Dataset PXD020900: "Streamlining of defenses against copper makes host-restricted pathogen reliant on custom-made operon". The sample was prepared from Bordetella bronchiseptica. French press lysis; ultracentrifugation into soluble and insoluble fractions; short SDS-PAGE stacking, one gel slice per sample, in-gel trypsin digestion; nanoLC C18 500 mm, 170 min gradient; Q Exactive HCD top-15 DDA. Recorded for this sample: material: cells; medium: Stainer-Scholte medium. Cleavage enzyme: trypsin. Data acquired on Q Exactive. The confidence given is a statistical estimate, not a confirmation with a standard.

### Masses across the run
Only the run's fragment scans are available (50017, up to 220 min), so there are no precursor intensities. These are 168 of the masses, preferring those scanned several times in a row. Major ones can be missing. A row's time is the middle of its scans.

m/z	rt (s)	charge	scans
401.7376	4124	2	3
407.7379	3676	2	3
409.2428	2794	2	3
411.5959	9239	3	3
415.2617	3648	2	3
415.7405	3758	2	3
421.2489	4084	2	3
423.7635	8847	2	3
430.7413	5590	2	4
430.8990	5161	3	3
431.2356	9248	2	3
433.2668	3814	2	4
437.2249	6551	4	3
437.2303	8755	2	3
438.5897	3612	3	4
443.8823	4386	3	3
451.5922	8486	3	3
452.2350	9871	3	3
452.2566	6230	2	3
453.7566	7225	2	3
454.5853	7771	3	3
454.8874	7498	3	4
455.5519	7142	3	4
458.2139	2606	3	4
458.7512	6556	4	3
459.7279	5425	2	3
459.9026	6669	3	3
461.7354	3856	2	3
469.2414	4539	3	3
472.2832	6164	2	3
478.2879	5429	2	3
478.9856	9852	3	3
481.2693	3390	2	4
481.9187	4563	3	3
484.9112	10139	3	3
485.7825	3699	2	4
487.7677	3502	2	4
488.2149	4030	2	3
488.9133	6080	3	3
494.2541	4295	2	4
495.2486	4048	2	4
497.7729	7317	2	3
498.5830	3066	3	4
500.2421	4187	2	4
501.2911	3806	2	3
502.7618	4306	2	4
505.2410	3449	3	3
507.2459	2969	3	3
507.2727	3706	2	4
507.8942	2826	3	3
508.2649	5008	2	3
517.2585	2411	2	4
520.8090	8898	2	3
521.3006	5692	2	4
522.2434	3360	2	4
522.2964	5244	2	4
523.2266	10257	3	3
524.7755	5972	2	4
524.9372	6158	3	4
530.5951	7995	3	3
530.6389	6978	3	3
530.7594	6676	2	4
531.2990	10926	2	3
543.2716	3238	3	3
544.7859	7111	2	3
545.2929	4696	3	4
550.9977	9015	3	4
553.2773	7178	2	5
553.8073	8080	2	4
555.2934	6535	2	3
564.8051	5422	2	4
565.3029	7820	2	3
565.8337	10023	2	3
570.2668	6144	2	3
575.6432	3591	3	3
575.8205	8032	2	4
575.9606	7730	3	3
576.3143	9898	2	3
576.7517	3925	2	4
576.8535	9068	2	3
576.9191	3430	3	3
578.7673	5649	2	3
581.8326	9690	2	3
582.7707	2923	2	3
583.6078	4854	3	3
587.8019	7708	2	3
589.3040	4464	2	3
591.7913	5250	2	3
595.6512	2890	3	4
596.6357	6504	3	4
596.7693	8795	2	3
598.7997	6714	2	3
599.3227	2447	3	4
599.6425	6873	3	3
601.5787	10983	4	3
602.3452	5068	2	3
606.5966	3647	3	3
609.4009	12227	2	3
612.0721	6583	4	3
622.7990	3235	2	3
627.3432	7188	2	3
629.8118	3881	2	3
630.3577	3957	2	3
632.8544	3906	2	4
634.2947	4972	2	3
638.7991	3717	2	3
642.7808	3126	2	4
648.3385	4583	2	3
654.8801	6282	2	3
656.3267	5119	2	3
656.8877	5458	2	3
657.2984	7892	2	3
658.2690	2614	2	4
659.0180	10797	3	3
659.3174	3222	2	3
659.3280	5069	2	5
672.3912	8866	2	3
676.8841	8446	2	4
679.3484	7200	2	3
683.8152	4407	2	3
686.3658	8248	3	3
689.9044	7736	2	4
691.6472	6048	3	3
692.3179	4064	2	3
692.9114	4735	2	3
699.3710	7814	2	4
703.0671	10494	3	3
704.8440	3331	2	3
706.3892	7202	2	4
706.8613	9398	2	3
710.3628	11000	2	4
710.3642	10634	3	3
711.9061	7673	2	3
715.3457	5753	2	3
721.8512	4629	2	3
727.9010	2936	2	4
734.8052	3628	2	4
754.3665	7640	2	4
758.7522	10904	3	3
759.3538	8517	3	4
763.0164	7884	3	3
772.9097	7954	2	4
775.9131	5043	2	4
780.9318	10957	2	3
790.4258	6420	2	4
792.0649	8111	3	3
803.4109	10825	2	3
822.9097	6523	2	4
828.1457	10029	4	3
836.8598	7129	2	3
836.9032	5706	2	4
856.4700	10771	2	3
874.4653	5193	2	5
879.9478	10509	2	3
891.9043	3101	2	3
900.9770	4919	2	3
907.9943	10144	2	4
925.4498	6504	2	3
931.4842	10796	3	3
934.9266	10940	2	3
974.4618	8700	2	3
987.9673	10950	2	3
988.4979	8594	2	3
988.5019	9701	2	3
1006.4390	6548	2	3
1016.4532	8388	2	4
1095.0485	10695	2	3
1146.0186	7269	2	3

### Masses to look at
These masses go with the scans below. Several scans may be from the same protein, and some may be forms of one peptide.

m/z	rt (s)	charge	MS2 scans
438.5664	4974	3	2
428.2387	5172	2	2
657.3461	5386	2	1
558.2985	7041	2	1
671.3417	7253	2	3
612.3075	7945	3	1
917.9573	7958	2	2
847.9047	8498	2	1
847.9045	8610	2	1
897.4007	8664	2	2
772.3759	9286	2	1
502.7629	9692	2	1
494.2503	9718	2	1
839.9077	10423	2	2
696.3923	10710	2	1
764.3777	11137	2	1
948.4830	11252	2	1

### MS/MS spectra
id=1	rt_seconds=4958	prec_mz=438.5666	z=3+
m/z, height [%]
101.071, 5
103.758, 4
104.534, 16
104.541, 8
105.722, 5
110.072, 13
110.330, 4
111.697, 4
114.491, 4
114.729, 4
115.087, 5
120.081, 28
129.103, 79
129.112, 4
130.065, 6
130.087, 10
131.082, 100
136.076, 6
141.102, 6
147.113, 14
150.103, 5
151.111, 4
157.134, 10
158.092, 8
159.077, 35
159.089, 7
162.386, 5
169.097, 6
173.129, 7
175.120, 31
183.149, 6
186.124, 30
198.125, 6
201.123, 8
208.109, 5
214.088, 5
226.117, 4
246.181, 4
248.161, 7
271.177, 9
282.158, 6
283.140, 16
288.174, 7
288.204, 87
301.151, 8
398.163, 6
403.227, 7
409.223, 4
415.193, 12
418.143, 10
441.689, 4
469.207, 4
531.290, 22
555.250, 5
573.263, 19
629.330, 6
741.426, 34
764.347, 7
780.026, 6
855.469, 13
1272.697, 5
Sequence: SADGKNPLQDLR
Assignment confidence: high, 99%
Protein: ABC transporter, substrate-binding protein, family 5 (L490_4417, A0ABR4RPY4)
Assigned peaks: y(1) (175.120), y(2) (288.204), y(3) (403.227), y(4) (531.290), y(6) (741.426), y(7) (855.469), b(2) (159.077), b(6) (573.263), y(1)-NH3 (158.092), y(2)-NH3 (271.177), b(6)-H2O (555.250), a(2) (131.082), internal GK (186.124), internal DGK (301.151), internal DGKN (415.193), Imm-Q (101.071), Imm-R (129.112)

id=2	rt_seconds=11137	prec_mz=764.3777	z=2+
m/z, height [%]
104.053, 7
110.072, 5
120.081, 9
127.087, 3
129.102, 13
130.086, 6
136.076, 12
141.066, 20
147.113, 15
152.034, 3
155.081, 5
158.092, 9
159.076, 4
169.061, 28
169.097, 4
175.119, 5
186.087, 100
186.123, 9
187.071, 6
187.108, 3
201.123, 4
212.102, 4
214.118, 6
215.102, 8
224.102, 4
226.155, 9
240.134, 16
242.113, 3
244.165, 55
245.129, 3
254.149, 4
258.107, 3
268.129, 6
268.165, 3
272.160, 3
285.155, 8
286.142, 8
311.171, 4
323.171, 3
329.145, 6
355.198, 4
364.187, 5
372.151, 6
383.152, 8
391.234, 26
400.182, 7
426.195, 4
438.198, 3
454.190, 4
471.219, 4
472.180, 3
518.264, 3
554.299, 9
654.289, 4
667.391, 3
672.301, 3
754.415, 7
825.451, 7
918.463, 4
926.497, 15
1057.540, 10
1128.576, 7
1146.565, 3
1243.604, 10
Sequence: ANVDAMTASLYFPK
Assignment confidence: high, 99%
Protein: ABC transporter, substrate-binding protein, family 5 (L490_4417, A0ABR4RPY4)
Assigned peaks: y(1) (147.113), y(2) (244.165), y(3) (391.234), y(4) (554.299), y(6) (754.415), y(7) (825.451), y(8) (926.497), y(9) (1057.540), y(10) (1128.576), y(11) (1243.604), b(2) (186.087), b(3) (285.155), b(4) (400.182), b(5) (471.219), y(1)-H2O (129.102), y(1)-NH3 (130.086), y(2)-H2O (226.155), b(2)-NH3 (169.061), b(3)-NH3 (268.129), b(4)-NH3 (383.152), b(5)-NH3 (454.190), a(2) (158.092), internal AS-H2O (141.066), internal AS (159.076), internal NV-CO (186.123), internal DA (187.071), internal VD-CO (187.108), internal SL (201.123), internal NV (214.118), internal VD (215.102), internal FP (245.129), internal ASL-H2O (254.149), internal ASL (272.160), internal VDA (286.142), internal NVD (329.145), internal SLY (364.187), Imm-M (104.053), Imm-F (120.081), Imm-Y (136.076)

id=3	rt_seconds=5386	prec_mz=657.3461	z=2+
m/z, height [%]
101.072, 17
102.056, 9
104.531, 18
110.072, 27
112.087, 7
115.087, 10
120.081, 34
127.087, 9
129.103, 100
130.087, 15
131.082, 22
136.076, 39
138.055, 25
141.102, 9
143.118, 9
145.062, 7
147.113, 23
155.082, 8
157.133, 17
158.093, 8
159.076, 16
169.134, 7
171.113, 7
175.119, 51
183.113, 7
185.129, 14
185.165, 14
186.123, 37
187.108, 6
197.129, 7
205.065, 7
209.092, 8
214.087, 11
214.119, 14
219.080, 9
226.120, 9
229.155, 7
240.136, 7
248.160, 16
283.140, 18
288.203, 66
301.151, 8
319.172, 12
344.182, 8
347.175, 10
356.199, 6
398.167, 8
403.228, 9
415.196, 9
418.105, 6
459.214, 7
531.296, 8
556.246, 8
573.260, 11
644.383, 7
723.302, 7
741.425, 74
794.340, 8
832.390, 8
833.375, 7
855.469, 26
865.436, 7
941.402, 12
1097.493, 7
Same neutral mass as scan 1, in a different charge state, but 7 min later. The peaks in common include that scan's b(2), b(6), y(1), y(2), y(3), y(4), y(6) and y(7).
Sequence: SADGKNPLQDLR
Assignment confidence: high, 99%
Protein: ABC transporter, substrate-binding protein, family 5 (L490_4417, A0ABR4RPY4)
Assigned peaks: y(1) (175.119), y(2) (288.203), y(3) (403.228), y(4) (531.296), y(5) (644.383), y(6) (741.425), y(7) (855.469), b(2) (159.076), b(5) (459.214), b(6) (573.260), y(1)-NH3 (158.093), b(6)-NH3 (556.246), a(2) (131.082), internal DGK (301.151), internal DGKN (415.196), Imm-Q (101.072), Imm-R-NH3 (112.087)
Looks chimeric with: AM[+15.9949]GVFAEDC[+57.0215]ATK/2 at m/z 658.28, with y(1) (147.113), b(2) (219.080), y(2) (248.160), y(6) (723.302), y(7) (794.340), y(8) (941.402), y(10) (1097.493)

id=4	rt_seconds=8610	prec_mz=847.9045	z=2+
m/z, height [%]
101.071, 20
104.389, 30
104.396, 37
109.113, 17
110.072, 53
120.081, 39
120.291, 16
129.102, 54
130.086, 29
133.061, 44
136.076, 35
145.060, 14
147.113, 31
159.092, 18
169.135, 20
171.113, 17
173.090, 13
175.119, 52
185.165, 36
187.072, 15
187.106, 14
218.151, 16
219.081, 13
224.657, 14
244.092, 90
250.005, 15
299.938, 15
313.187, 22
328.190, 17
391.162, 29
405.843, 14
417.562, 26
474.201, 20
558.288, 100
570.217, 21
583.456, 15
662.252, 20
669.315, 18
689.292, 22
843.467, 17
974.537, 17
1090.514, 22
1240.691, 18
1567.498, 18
Sequence: DQFTLAM[+15.9949]SVQPADQK
Assignment confidence: fairly high, 90%
Protein: ABC transporter, substrate-binding protein, family 5 (L490_4417, A0ABR4RPY4)
Assigned peaks: y(1) (147.113), y(5) (558.288), y(10) (1090.514), b(2) (244.092), b(3) (391.162), y(1)-H2O (129.102), y(1)-NH3 (130.086), y(6)-NH3 (669.315), b(4)-H2O (474.201), Imm-Q (101.071), Imm-F (120.081)

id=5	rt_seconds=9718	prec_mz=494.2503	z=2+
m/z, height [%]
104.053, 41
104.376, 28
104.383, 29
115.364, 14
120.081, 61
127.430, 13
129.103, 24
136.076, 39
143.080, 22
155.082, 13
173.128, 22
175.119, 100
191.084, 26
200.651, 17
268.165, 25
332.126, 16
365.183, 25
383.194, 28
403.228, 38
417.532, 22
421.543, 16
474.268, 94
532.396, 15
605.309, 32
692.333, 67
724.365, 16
Sequence: [-17.0265]-QAISMAIDR
Assignment confidence: high, 99%
Protein: ABC transporter, substrate-binding protein, family 5 (L490_4417, A0ABR4RPY4)
Assigned peaks: y(1) (175.119), y(3) (403.228), y(4) (474.268), y(5) (605.309), y(6) (692.333), b(4) (383.194), b(4)-H2O (365.183), a(2) (155.082), a(3) (268.165), Imm-M (104.053)

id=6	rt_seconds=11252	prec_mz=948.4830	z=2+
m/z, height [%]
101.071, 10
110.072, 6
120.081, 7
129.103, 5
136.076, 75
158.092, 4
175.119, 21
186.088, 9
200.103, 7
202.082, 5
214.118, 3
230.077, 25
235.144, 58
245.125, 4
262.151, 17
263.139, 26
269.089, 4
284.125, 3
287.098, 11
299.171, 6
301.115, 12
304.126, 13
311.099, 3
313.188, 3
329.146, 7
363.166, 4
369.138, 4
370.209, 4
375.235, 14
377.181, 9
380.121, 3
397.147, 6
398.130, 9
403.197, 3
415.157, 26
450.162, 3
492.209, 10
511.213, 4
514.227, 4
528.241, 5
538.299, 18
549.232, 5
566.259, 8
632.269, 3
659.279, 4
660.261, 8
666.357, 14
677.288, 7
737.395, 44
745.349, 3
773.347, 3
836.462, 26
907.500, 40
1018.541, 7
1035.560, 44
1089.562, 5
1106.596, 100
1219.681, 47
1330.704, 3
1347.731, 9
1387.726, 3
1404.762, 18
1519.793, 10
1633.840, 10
Sequence: YVNDGQIAQAVAQYLSR
Assignment confidence: high, 99%
Protein: ABC transporter, substrate-binding protein, family 5 (L490_4417, A0ABR4RPY4)
Assigned peaks: y(1) (175.119), y(2) (262.151), y(3) (375.235), y(4) (538.299), y(5) (666.357), y(6) (737.395), y(7) (836.462), y(8) (907.500), y(9) (1035.560), y(10) (1106.596), y(11) (1219.681), y(12) (1347.731), y(13) (1404.762), y(14) (1519.793), y(15) (1633.840), b(2) (263.139), b(3) (377.181), b(4) (492.209), b(5) (549.232), b(6) (677.288), y(1)-NH3 (158.092), y(9)-NH3 (1018.541), y(10)-NH3 (1089.562), y(12)-NH3 (1330.704), y(13)-NH3 (1387.726), b(6)-H2O (659.279), b(6)-NH3 (660.261), b(7)-NH3 (773.347), a(2) (235.144), internal GQ (186.088), internal AQ (200.103), internal ND-CO (202.082), internal VN (214.118), internal ND (230.077), internal NDG (287.098), internal GQI (299.171), internal DGQ (301.115), internal QIA (313.188), internal VND (329.146), internal AQY (363.166), internal GQIA (370.209), internal NDGQ (415.157), Imm-Q (101.071), Imm-Y (136.076)

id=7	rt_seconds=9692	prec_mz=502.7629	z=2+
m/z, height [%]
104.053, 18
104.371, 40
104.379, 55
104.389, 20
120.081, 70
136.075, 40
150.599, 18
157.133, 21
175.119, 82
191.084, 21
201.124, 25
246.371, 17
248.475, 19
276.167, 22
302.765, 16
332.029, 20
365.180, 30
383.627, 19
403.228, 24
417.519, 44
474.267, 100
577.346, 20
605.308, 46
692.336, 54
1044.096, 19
Relative to scan 5, the neutral mass is about 17.03 Da heavier. The peaks in common include scan 5's y(1), y(3), y(4), y(5) and y(6).
Sequence: QAISMAIDR
Assignment confidence: high, 99%
Protein: ABC transporter, substrate-binding protein, family 5 (L490_4417, A0ABR4RPY4)
Assigned peaks: y(1) (175.119), y(3) (403.228), y(4) (474.267), y(5) (605.308), y(6) (692.336), Imm-M (104.053)

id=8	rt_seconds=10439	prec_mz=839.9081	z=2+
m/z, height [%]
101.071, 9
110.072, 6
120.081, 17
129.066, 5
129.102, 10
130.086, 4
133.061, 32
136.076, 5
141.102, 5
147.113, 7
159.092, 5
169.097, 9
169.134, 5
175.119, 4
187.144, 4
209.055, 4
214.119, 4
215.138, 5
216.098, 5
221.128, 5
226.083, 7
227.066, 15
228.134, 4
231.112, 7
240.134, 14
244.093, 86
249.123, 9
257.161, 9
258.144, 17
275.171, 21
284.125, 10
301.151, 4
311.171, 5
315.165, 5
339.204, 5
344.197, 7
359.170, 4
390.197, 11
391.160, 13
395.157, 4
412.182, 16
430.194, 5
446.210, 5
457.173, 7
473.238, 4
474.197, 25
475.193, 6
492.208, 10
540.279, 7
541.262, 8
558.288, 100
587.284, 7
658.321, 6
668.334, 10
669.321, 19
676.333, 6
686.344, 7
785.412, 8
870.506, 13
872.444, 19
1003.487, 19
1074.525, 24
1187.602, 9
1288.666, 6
Against scan 4, this peptide measures about 15.99 Da lighter. Shared peaks include scan 4's b(2), b(3), y(1) and y(5). Shifted by that mass: scan 4's y(10) to 1074.525.
Sequence: DQFTLAMSVQPADQK
Assignment confidence: high, 99%
Protein: ABC transporter, substrate-binding protein, family 5 (L490_4417, A0ABR4RPY4)
Assigned peaks: y(1) (147.113), y(2) (275.171), y(3) (390.197), y(5) (558.288), y(6) (686.344), y(7) (785.412), y(8) (872.444), y(9) (1003.487), y(10) (1074.525), y(11) (1187.602), y(12) (1288.666), b(2) (244.093), b(3) (391.160), b(4) (492.208), b(6) (676.333), y(1)-H2O (129.102), y(1)-NH3 (130.086), y(2)-H2O (257.161), y(2)-NH3 (258.144), y(5)-H2O (540.279), y(5)-NH3 (541.262), y(6)-H2O (668.334), y(6)-NH3 (669.321), b(2)-H2O (226.083), b(2)-NH3 (227.066), b(4)-H2O (474.197), b(5)-H2O (587.284), b(6)-H2O (658.321), a(2) (216.098), internal PA-CO (141.102), internal PA (169.097), internal TL-CO (187.144), internal TL (215.138), internal FT-CO (221.128), internal VQ (228.134), internal FT-H2O (231.112), internal FT (249.123), internal PAD (284.125), internal SVQ (315.165), internal QPAD (412.182), internal MSVQ (446.210), Imm-Q (101.071), Imm-F (120.081)

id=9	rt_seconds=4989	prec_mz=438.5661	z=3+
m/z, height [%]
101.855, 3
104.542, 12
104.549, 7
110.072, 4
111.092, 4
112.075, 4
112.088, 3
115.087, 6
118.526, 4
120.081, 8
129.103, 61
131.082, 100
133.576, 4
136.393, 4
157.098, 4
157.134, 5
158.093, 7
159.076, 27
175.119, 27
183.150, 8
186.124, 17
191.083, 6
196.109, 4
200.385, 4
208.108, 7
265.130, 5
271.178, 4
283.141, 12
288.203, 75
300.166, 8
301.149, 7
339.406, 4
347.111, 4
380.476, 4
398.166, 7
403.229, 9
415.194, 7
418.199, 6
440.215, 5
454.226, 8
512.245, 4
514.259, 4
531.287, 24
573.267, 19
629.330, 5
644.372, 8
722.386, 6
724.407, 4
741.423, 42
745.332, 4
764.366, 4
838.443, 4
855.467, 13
The same neutral mass as scan 3, at another charge, but 7 min earlier. The peaks in common include scan 3's b(6), y(1), y(2), y(3), y(4), y(5), y(6) and y(7).
Sequence: SADGKNPLQDLR
Assignment confidence: high, 99%
Protein: ABC transporter, substrate-binding protein, family 5 (L490_4417, A0ABR4RPY4)
Assigned peaks: y(1) (175.119), y(2) (288.203), y(3) (403.229), y(4) (531.287), y(5) (644.372), y(6) (741.423), y(7) (855.467), b(2) (159.076), b(6) (573.267), y(1)-NH3 (158.093), y(2)-NH3 (271.178), y(4)-NH3 (514.259), y(6)-NH3 (724.407), y(7)-NH3 (838.443), a(2) (131.082), internal GK (186.124), internal GKN (300.166), internal DGK (301.149), internal DGKN (415.194), internal PLQD (454.226), Imm-R-NH3 (112.088)

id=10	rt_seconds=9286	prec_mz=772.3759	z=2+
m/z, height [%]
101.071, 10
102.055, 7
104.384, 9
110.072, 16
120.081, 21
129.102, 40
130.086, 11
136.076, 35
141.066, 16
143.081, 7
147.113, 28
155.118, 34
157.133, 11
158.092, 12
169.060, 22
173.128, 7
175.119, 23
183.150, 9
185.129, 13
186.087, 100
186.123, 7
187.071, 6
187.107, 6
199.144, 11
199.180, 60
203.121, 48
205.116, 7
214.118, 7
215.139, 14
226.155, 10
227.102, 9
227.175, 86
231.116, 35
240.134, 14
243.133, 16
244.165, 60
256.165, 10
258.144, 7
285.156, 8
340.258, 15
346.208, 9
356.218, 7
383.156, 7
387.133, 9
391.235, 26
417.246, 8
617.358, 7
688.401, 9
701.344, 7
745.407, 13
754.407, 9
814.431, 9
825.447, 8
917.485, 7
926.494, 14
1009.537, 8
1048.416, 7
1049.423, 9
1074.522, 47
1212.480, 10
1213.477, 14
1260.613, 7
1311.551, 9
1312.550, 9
Against scan 2, this peptide measures about 16.00 Da heavier. Shared peaks include that scan's b(2), b(3), y(1), y(2), y(3), y(6), y(7) and y(8).
Sequence: ANVDAM[+15.9949]TASLYFPK
Assignment confidence: high, 99%
Protein: ABC transporter, substrate-binding protein, family 5 (L490_4417, A0ABR4RPY4)
Assigned peaks: y(1) (147.113), y(2) (244.165), y(3) (391.235), y(6) (754.407), y(7) (825.447), y(8) (926.494), b(2) (186.087), b(3) (285.156), y(1)-H2O (129.102), y(1)-NH3 (130.086), y(2)-H2O (226.155), y(9)-CH4SO (1009.537), b(2)-NH3 (169.060), b(4)-NH3 (383.156), a(2) (158.092), Imm-F (120.081), Imm-Y (136.076)

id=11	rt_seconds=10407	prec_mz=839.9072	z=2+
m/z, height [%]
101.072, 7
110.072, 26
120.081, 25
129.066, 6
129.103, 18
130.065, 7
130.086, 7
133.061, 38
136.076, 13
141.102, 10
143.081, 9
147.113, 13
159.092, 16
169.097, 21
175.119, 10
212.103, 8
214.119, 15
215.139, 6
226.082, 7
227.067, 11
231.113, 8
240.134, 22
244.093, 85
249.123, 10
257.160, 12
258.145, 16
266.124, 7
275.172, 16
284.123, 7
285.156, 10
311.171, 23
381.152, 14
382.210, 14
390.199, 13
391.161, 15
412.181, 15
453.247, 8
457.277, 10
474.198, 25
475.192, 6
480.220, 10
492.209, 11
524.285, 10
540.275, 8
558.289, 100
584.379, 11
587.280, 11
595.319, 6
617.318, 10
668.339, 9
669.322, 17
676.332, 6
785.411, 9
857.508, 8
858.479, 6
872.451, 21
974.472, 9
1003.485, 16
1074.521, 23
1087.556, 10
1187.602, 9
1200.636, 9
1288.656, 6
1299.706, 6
The same precursor as scan 8. The peaks in common include scan 8's y(3), y(5), y(7), y(8), y(9), y(10), y(11) and y(12).
Sequence: DQFTLAMSVQPADQK
Assignment confidence: high, 99%
Protein: ABC transporter, substrate-binding protein, family 5 (L490_4417, A0ABR4RPY4)
Assigned peaks: y(1) (147.113), y(2) (275.172), y(3) (390.199), y(5) (558.289), y(7) (785.411), y(8) (872.451), y(9) (1003.485), y(10) (1074.521), y(11) (1187.602), y(12) (1288.656), b(2) (244.093), b(3) (391.161), b(4) (492.209), b(6) (676.332), y(1)-H2O (129.103), y(1)-NH3 (130.086), y(2)-H2O (257.160), y(2)-NH3 (258.145), y(5)-H2O (540.275), y(6)-H2O (668.339), y(6)-NH3 (669.322), b(2)-H2O (226.082), b(2)-NH3 (227.067), b(4)-H2O (474.198), b(5)-H2O (587.280), internal PA-CO (141.102), internal PA (169.097), internal TL (215.139), internal FT-H2O (231.113), internal FT (249.123), internal PAD (284.123), internal QPAD (412.181), Imm-Q (101.072), Imm-F (120.081)

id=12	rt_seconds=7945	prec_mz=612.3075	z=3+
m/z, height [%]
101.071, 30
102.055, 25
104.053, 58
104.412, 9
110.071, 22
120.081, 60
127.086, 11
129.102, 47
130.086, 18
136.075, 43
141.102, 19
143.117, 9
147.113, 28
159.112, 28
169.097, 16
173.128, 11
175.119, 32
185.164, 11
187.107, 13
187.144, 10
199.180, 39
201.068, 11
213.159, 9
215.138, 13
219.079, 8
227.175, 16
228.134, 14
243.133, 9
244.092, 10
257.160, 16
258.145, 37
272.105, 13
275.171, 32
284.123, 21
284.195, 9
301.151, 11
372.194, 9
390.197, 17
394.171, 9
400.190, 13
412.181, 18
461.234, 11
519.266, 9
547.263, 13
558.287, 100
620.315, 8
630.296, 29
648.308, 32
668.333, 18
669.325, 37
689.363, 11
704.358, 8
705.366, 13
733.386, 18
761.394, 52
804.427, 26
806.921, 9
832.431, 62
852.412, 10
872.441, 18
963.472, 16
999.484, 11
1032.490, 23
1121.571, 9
Relative to scan 8, this peptide measures about 156.10 Da heavier. The peaks in common include that scan's y(1), y(2), y(3), y(5) and y(8). Shifted by that mass: scan 8's b(2) to 400.190 (b(3) here), b(3) to 547.263 (b(4) here), b(4) to 648.308 (b(5) here), b(6) to 832.431 (b(7) here).
Sequence: RDQFTLAMSVQPADQK
Assignment confidence: high, 99%
Protein: ABC transporter, substrate-binding protein, family 5 (L490_4417, A0ABR4RPY4)
Assigned peaks: y(1) (147.113), y(2) (275.171), y(3) (390.197), y(4) (461.234), y(5) (558.287), y(8) (872.441), b(3) (400.190), b(4) (547.263), b(5) (648.308), b(6) (761.394), b(7) (832.431), b(8) (963.472), y(1)-H2O (129.102), y(1)-NH3 (130.086), y(2)-H2O (257.160), y(2)-NH3 (258.145), y(6)-H2O (668.333), y(6)-NH3 (669.325), b(5)-H2O (630.296), b(9)-H2O (1032.490), a(3) (372.194), a(4) (519.266), a(5) (620.315), internal PA-CO (141.102), internal SV-CO (159.112), internal PA (169.097), internal SV (187.107), internal TL-CO (187.144), internal MS-H2O (201.068), internal TL (215.138), internal MS (219.079), internal VQ (228.134), internal DQ (244.092), internal PAD (284.123), internal QPAD (412.181), Imm-Q (101.071), Imm-M (104.053), Imm-F (120.081)

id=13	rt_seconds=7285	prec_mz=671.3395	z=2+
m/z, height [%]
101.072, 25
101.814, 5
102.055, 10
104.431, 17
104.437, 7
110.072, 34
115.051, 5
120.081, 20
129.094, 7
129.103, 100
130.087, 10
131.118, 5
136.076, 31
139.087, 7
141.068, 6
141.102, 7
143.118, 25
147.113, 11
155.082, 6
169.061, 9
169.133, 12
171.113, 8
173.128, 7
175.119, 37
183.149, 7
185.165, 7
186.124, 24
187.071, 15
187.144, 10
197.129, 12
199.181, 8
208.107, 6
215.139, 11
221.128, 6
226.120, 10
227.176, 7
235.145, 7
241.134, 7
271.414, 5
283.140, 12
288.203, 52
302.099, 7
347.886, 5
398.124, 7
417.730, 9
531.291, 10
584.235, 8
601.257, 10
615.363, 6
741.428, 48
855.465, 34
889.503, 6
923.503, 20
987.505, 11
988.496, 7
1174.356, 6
Compared with scan 1, this peptide measures about 27.99 Da heavier. Recurring here: that scan's y(1), y(2), y(4), y(6) and y(7). Shifted by that mass: that scan's b(6) to 601.257.
Sequence: [+27.9949]-SADGKNPLQDLR
Assignment confidence: fairly high, 85%
Alternatives: none of these [very low, 15%]
Protein: ABC transporter, substrate-binding protein, family 5 (L490_4417, A0ABR4RPY4)
Assigned peaks: y(1) (175.119), y(2) (288.203), y(4) (531.291), y(6) (741.428), y(7) (855.465), b(2) (187.071), b(3) (302.099), b(6) (601.257), b(2)-H2O (169.061), b(6)-NH3 (584.235), Imm-Q (101.072)

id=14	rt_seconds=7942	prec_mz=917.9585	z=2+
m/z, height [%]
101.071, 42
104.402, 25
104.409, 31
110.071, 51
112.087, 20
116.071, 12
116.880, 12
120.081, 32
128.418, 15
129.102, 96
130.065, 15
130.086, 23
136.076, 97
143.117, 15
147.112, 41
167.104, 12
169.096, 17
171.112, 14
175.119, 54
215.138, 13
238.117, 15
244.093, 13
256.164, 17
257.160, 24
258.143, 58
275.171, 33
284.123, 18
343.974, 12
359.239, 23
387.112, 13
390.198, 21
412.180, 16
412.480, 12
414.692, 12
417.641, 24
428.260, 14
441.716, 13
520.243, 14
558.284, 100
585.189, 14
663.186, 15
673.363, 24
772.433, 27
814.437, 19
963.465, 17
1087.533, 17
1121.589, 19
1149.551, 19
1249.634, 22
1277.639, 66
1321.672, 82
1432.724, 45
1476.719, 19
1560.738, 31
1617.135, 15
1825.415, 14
Same neutral mass as scan 12, at another charge and at about the same time. Recurring here: that scan's b(8), y(1), y(2), y(3) and y(5).
Sequence: RDQFTLAMSVQPADQK
Assignment confidence: fairly high, 90%
Protein: ABC transporter, substrate-binding protein, family 5 (L490_4417, A0ABR4RPY4)
Assigned peaks: y(1) (147.112), y(2) (275.171), y(3) (390.198), y(5) (558.284), b(8) (963.465), b(10) (1149.551), b(11) (1277.639), b(14) (1560.738), y(1)-H2O (129.102), y(1)-NH3 (130.086), y(2)-H2O (257.160), y(2)-NH3 (258.143), a(11) (1249.634), internal PAD (284.123), internal QPAD (412.180), Imm-Q (101.071), Imm-R-NH3 (112.087), Imm-F (120.081)

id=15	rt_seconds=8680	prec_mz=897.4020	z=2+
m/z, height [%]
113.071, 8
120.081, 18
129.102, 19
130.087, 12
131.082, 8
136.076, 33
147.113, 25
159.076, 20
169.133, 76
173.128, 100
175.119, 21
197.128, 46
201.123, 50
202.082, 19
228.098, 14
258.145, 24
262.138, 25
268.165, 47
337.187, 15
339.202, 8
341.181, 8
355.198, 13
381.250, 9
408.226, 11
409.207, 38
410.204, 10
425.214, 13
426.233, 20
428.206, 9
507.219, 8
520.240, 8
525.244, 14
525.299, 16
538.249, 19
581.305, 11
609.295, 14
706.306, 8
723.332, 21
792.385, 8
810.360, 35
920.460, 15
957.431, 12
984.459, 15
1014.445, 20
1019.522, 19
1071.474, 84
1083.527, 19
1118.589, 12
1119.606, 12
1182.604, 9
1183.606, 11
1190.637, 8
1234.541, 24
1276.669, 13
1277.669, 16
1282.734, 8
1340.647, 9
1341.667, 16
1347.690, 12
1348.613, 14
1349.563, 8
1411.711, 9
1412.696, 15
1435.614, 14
Sequence: SLGTSNYGGFSNAEFDK
Assignment confidence: high, 99%
Protein: ABC transporter, substrate-binding protein, family 5 (L490_4417, A0ABR4RPY4)
Assigned peaks: y(1) (147.113), y(2) (262.138), y(3) (409.207), y(4) (538.249), y(5) (609.295), y(7) (810.360), y(8) (957.431), y(9) (1014.445), y(11) (1234.541), y(13) (1435.614), b(2) (201.123), b(3) (258.145), b(7) (723.332), b(11) (1071.474), y(1)-H2O (129.102), y(1)-NH3 (130.087), y(4)-H2O (520.240), b(4)-H2O (341.181), b(7)-NH3 (706.306), a(2) (173.128), internal GT-CO (131.082), internal GT (159.076), internal SN (202.082), Imm-F (120.081), Imm-Y (136.076)

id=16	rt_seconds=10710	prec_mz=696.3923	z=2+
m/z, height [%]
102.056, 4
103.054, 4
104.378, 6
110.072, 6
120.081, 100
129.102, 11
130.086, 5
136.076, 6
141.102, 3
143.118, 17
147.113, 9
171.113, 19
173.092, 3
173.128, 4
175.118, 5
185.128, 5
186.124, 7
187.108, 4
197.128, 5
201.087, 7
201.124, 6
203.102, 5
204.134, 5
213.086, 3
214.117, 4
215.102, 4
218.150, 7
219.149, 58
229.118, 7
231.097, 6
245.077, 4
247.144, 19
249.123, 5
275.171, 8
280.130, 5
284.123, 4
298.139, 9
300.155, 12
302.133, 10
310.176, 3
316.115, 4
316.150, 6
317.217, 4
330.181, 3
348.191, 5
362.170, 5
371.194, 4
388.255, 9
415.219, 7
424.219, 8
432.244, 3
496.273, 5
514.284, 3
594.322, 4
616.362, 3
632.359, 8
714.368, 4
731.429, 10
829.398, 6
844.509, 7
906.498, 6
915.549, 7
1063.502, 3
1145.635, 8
Sequence: VFTEALVTVDVAK
Assignment confidence: high, 99%
Protein: ABC transporter, substrate-binding protein, family 5 (L490_4417, A0ABR4RPY4)
Assigned peaks: y(1) (147.113), y(2) (218.150), y(3) (317.217), y(4) (432.244), y(6) (632.359), y(7) (731.429), y(8) (844.509), y(9) (915.549), y(11) (1145.635), b(2) (247.144), b(3) (348.191), y(1)-H2O (129.102), y(1)-NH3 (130.086), y(2)-NH3 (201.124), y(4)-NH3 (415.219), y(5)-NH3 (514.284), b(3)-H2O (330.181), a(2) (219.149), internal VA-CO (143.118), internal VA (171.113), internal EA-CO (173.092), internal AL (185.128), internal VD-CO (187.108), internal EA (201.087), internal TE-CO (203.102), internal TE-H2O (213.086), internal VD (215.102), internal TE (231.097), internal FT (249.123), internal TEA-H2O (284.123), internal TVD-H2O (298.139), internal TEA (302.133), internal TVD (316.150), Imm-E (102.056), Imm-F (120.081)

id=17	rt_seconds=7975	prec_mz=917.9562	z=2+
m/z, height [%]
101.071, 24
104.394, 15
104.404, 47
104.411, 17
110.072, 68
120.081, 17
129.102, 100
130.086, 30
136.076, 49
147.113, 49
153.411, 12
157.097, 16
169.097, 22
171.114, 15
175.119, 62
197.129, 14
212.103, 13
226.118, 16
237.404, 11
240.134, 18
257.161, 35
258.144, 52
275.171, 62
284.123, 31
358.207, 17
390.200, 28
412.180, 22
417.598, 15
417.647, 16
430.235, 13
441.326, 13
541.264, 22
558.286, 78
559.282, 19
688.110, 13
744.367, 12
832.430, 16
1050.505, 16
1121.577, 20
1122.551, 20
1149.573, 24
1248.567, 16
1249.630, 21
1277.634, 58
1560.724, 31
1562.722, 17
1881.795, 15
Same neutral mass as scan 12, at another charge. Recurring here: scan 12's b(7), y(1), y(2), y(3) and y(5).
Sequence: RDQFTLAMSVQPADQK
Assignment confidence: fairly high, 90%
Protein: ABC transporter, substrate-binding protein, family 5 (L490_4417, A0ABR4RPY4)
Assigned peaks: y(1) (147.113), y(2) (275.171), y(3) (390.200), y(5) (558.286), b(7) (832.430), b(9) (1050.505), b(10) (1149.573), b(11) (1277.634), y(1)-H2O (129.102), y(1)-NH3 (130.086), y(2)-H2O (257.161), y(2)-NH3 (258.144), y(5)-NH3 (541.264), b(6)-NH3 (744.367), a(10) (1121.577), a(11) (1249.630), internal PAD (284.123), internal QPAD (412.180), Imm-Q (101.071), Imm-F (120.081)

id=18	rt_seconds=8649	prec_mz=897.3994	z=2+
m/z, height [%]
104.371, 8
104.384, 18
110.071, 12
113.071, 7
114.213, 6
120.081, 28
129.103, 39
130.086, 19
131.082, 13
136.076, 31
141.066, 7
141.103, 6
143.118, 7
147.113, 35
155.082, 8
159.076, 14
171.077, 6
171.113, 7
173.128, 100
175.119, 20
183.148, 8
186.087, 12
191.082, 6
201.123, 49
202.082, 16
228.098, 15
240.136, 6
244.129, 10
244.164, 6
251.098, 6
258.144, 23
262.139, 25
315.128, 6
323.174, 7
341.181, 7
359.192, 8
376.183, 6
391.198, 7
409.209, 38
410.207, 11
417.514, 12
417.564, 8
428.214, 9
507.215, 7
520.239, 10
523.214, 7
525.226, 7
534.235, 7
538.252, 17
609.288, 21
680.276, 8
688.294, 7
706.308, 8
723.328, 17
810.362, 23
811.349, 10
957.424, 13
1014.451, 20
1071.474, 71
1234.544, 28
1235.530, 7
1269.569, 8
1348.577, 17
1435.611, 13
Same precursor as scan 15. Shared peaks include scan 15's y(3), y(4), y(5), y(7), y(8), y(9), y(11) and y(13).
Sequence: SLGTSNYGGFSNAEFDK
Assignment confidence: high, 99%
Protein: ABC transporter, substrate-binding protein, family 5 (L490_4417, A0ABR4RPY4)
Assigned peaks: y(1) (147.113), y(2) (262.139), y(3) (409.209), y(4) (538.252), y(5) (609.288), y(7) (810.362), y(8) (957.424), y(9) (1014.451), y(11) (1234.544), y(12) (1348.577), y(13) (1435.611), b(2) (201.123), b(3) (258.144), b(4) (359.192), b(7) (723.328), b(11) (1071.474), y(1)-H2O (129.103), y(1)-NH3 (130.086), y(2)-H2O (244.129), y(3)-H2O (391.198), y(4)-H2O (520.239), b(3)-H2O (240.136), b(4)-H2O (341.181), b(5)-H2O (428.214), b(7)-NH3 (706.308), a(2) (173.128), internal GT-CO (131.082), internal GT-H2O (141.066), internal LG-CO (143.118), internal GT (159.076), internal LG (171.113), internal NA (186.087), internal SN (202.082), internal NAE (315.128), Imm-F (120.081), Imm-Y (136.076)

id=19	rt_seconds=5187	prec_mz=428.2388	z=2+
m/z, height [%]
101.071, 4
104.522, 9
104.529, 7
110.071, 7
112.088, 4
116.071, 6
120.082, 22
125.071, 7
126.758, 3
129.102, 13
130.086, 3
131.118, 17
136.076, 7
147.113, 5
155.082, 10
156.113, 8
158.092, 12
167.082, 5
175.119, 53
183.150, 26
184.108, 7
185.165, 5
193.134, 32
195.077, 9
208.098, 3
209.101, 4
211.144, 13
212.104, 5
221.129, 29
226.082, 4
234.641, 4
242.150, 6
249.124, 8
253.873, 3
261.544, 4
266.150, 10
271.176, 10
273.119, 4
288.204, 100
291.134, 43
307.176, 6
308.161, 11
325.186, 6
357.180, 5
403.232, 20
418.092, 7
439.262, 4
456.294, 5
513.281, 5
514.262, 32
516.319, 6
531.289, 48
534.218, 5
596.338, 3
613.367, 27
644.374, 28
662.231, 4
Compared with scan 9, the neutral mass is about 458.21 Da lighter. The peaks in common include that scan's y(1), y(2), y(3), y(4) and y(5).
Sequence: NPLQDLR
Assignment confidence: high, 99%
Protein: ABC transporter, substrate-binding protein, family 5 (L490_4417, A0ABR4RPY4)
Assigned peaks: y(1) (175.119), y(2) (288.204), y(3) (403.232), y(4) (531.289), y(4) 2+ (266.150), y(5) (644.374), b(2) (212.104), b(3) (325.186), y(1)-NH3 (158.092), y(2)-NH3 (271.176), y(4)-H2O (513.281), y(4)-NH3 (514.262), b(2)-NH3 (195.077), b(3)-H2O (307.176), b(3)-NH3 (308.161), a(2) (184.108), internal PL-CO (183.150), internal PL (211.144), internal LQ (242.150), internal LQD (357.180), Imm-Q (101.071), Imm-R-NH3 (112.088)

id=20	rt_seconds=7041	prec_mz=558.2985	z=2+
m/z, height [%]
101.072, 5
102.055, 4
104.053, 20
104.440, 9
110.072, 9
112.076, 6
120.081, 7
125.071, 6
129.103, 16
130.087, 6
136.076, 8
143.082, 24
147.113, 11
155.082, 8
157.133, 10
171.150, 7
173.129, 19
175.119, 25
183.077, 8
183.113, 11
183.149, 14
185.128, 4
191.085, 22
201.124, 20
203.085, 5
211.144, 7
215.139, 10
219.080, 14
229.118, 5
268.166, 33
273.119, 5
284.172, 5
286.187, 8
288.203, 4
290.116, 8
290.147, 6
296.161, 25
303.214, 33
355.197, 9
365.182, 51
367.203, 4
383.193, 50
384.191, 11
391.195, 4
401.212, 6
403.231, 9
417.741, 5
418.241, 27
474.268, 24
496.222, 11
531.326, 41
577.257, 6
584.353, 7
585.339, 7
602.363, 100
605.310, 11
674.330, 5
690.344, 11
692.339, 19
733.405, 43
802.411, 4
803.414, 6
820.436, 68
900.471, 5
Compared with scan 5, the neutral mass is about 128.10 Da heavier. Shared peaks include that scan's b(4). Moved by the same mass: scan 5's y(1) to 303.214 (y(2) here), y(3) to 531.326 (y(4) here), y(4) to 602.363 (y(5) here), y(5) to 733.405 (y(6) here), y(6) to 820.436 (y(7) here).
Sequence: [-17.0265]-QAISMAIDRK
Assignment confidence: high, 99%
Protein: ABC transporter, substrate-binding protein, family 5 (L490_4417, A0ABR4RPY4)
Assigned peaks: y(1) (147.113), y(2) (303.214), y(3) (418.241), y(4) (531.326), y(5) (602.363), y(6) (733.405), y(6) 2+ (367.203), y(7) (820.436), b(2) (183.077), b(3) (296.161), b(4) (383.193), y(1)-H2O (129.103), y(1)-NH3 (130.087), y(2)-NH3 (286.187), y(3)-NH3 (401.212), y(5)-H2O (584.353), y(5)-NH3 (585.339), y(7)-NH3 (803.414), b(4)-H2O (365.182), b(5)-H2O (496.222), a(2) (155.082), a(3) (268.166), a(4) (355.197), internal AI-CO (157.133), internal IS-CO (173.129), internal IS-H2O (183.113), internal AI (185.128), internal SM-CO (191.085), internal IS (201.124), internal MA (203.085), internal SM (219.080), internal ID (229.118), internal SMA (290.116), Imm-Q (101.072), Imm-M (104.053)

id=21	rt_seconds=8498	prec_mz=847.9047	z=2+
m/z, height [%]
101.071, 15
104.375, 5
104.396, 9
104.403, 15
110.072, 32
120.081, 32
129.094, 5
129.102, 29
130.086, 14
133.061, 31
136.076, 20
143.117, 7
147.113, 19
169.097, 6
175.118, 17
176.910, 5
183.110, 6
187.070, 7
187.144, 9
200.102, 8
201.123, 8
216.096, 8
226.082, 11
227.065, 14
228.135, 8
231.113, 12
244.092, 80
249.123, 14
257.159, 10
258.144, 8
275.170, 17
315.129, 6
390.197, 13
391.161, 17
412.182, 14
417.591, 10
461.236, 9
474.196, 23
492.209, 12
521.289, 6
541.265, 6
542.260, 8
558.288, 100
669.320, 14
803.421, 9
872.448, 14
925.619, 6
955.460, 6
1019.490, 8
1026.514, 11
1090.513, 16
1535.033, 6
Same precursor as scan 4, but 2 min earlier. Shared peaks include that scan's b(2), b(3), y(1), y(5) and y(10).
Sequence: DQFTLAM[+15.9949]SVQPADQK
Assignment confidence: high, 99%
Protein: ABC transporter, substrate-binding protein, family 5 (L490_4417, A0ABR4RPY4)
Assigned peaks: y(1) (147.113), y(2) (275.170), y(3) (390.197), y(4) (461.236), y(5) (558.288), y(8) (872.448), y(9) (1019.490), y(10) (1090.513), b(2) (244.092), b(3) (391.161), b(4) (492.209), y(1)-H2O (129.102), y(1)-NH3 (130.086), y(2)-H2O (257.159), y(2)-NH3 (258.144), y(5)-NH3 (541.265), y(6)-NH3 (669.320), y(10)-CH4SO (1026.514), b(2)-H2O (226.082), b(2)-NH3 (227.065), b(4)-H2O (474.196), a(2) (216.096), internal PA (169.097), internal AD (187.070), internal VQ (228.135), internal FT-H2O (231.113), internal FT (249.123), internal ADQ (315.129), internal QPAD (412.182), Imm-Q (101.071), Imm-F (120.081)

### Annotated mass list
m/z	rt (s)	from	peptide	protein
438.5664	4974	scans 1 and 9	SADGKNPLQDLR	ABC transporter, substrate-binding protein, family 5 (A0ABR4RPY4)
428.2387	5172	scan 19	NPLQDLR	ABC transporter, substrate-binding protein, family 5 (A0ABR4RPY4)
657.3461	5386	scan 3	SADGKNPLQDLR	ABC transporter, substrate-binding protein, family 5 (A0ABR4RPY4)
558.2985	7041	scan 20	[-17.0265]-QAISMAIDRK	ABC transporter, substrate-binding protein, family 5 (A0ABR4RPY4)
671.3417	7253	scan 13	[+27.9949]-SADGKNPLQDLR	ABC transporter, substrate-binding protein, family 5 (A0ABR4RPY4)
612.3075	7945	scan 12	RDQFTLAMSVQPADQK	ABC transporter, substrate-binding protein, family 5 (A0ABR4RPY4)
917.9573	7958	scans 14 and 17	RDQFTLAMSVQPADQK	ABC transporter, substrate-binding protein, family 5 (A0ABR4RPY4)
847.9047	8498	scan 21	DQFTLAM[+15.9949]SVQPADQK	ABC transporter, substrate-binding protein, family 5 (A0ABR4RPY4)
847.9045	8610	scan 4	DQFTLAM[+15.9949]SVQPADQK	ABC transporter, substrate-binding protein, family 5 (A0ABR4RPY4)
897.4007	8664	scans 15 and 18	SLGTSNYGGFSNAEFDK	ABC transporter, substrate-binding protein, family 5 (A0ABR4RPY4)
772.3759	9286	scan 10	ANVDAM[+15.9949]TASLYFPK	ABC transporter, substrate-binding protein, family 5 (A0ABR4RPY4)
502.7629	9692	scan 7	QAISMAIDR	ABC transporter, substrate-binding protein, family 5 (A0ABR4RPY4)
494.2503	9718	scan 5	[-17.0265]-QAISMAIDR	ABC transporter, substrate-binding protein, family 5 (A0ABR4RPY4)
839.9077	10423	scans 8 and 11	DQFTLAMSVQPADQK	ABC transporter, substrate-binding protein, family 5 (A0ABR4RPY4)
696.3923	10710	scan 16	VFTEALVTVDVAK	ABC transporter, substrate-binding protein, family 5 (A0ABR4RPY4)
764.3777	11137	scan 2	ANVDAMTASLYFPK	ABC transporter, substrate-binding protein, family 5 (A0ABR4RPY4)
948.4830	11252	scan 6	YVNDGQIAQAVAQYLSR	ABC transporter, substrate-binding protein, family 5 (A0ABR4RPY4)

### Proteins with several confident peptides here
- Scans 1, 2, 3, 4, 5, 6, 7, 8, 9, 10, 11, 12, 13, 14, 15, 16, 17, 18, 19, 20 and 21: 10 peptides of ABC transporter, substrate-binding protein, family 5 (L490_4417, A0ABR4RPY4). These scans cover residues 302-313, 316-325, 388-404, 409-422, 458-487 and 527-542 of its 542 residues.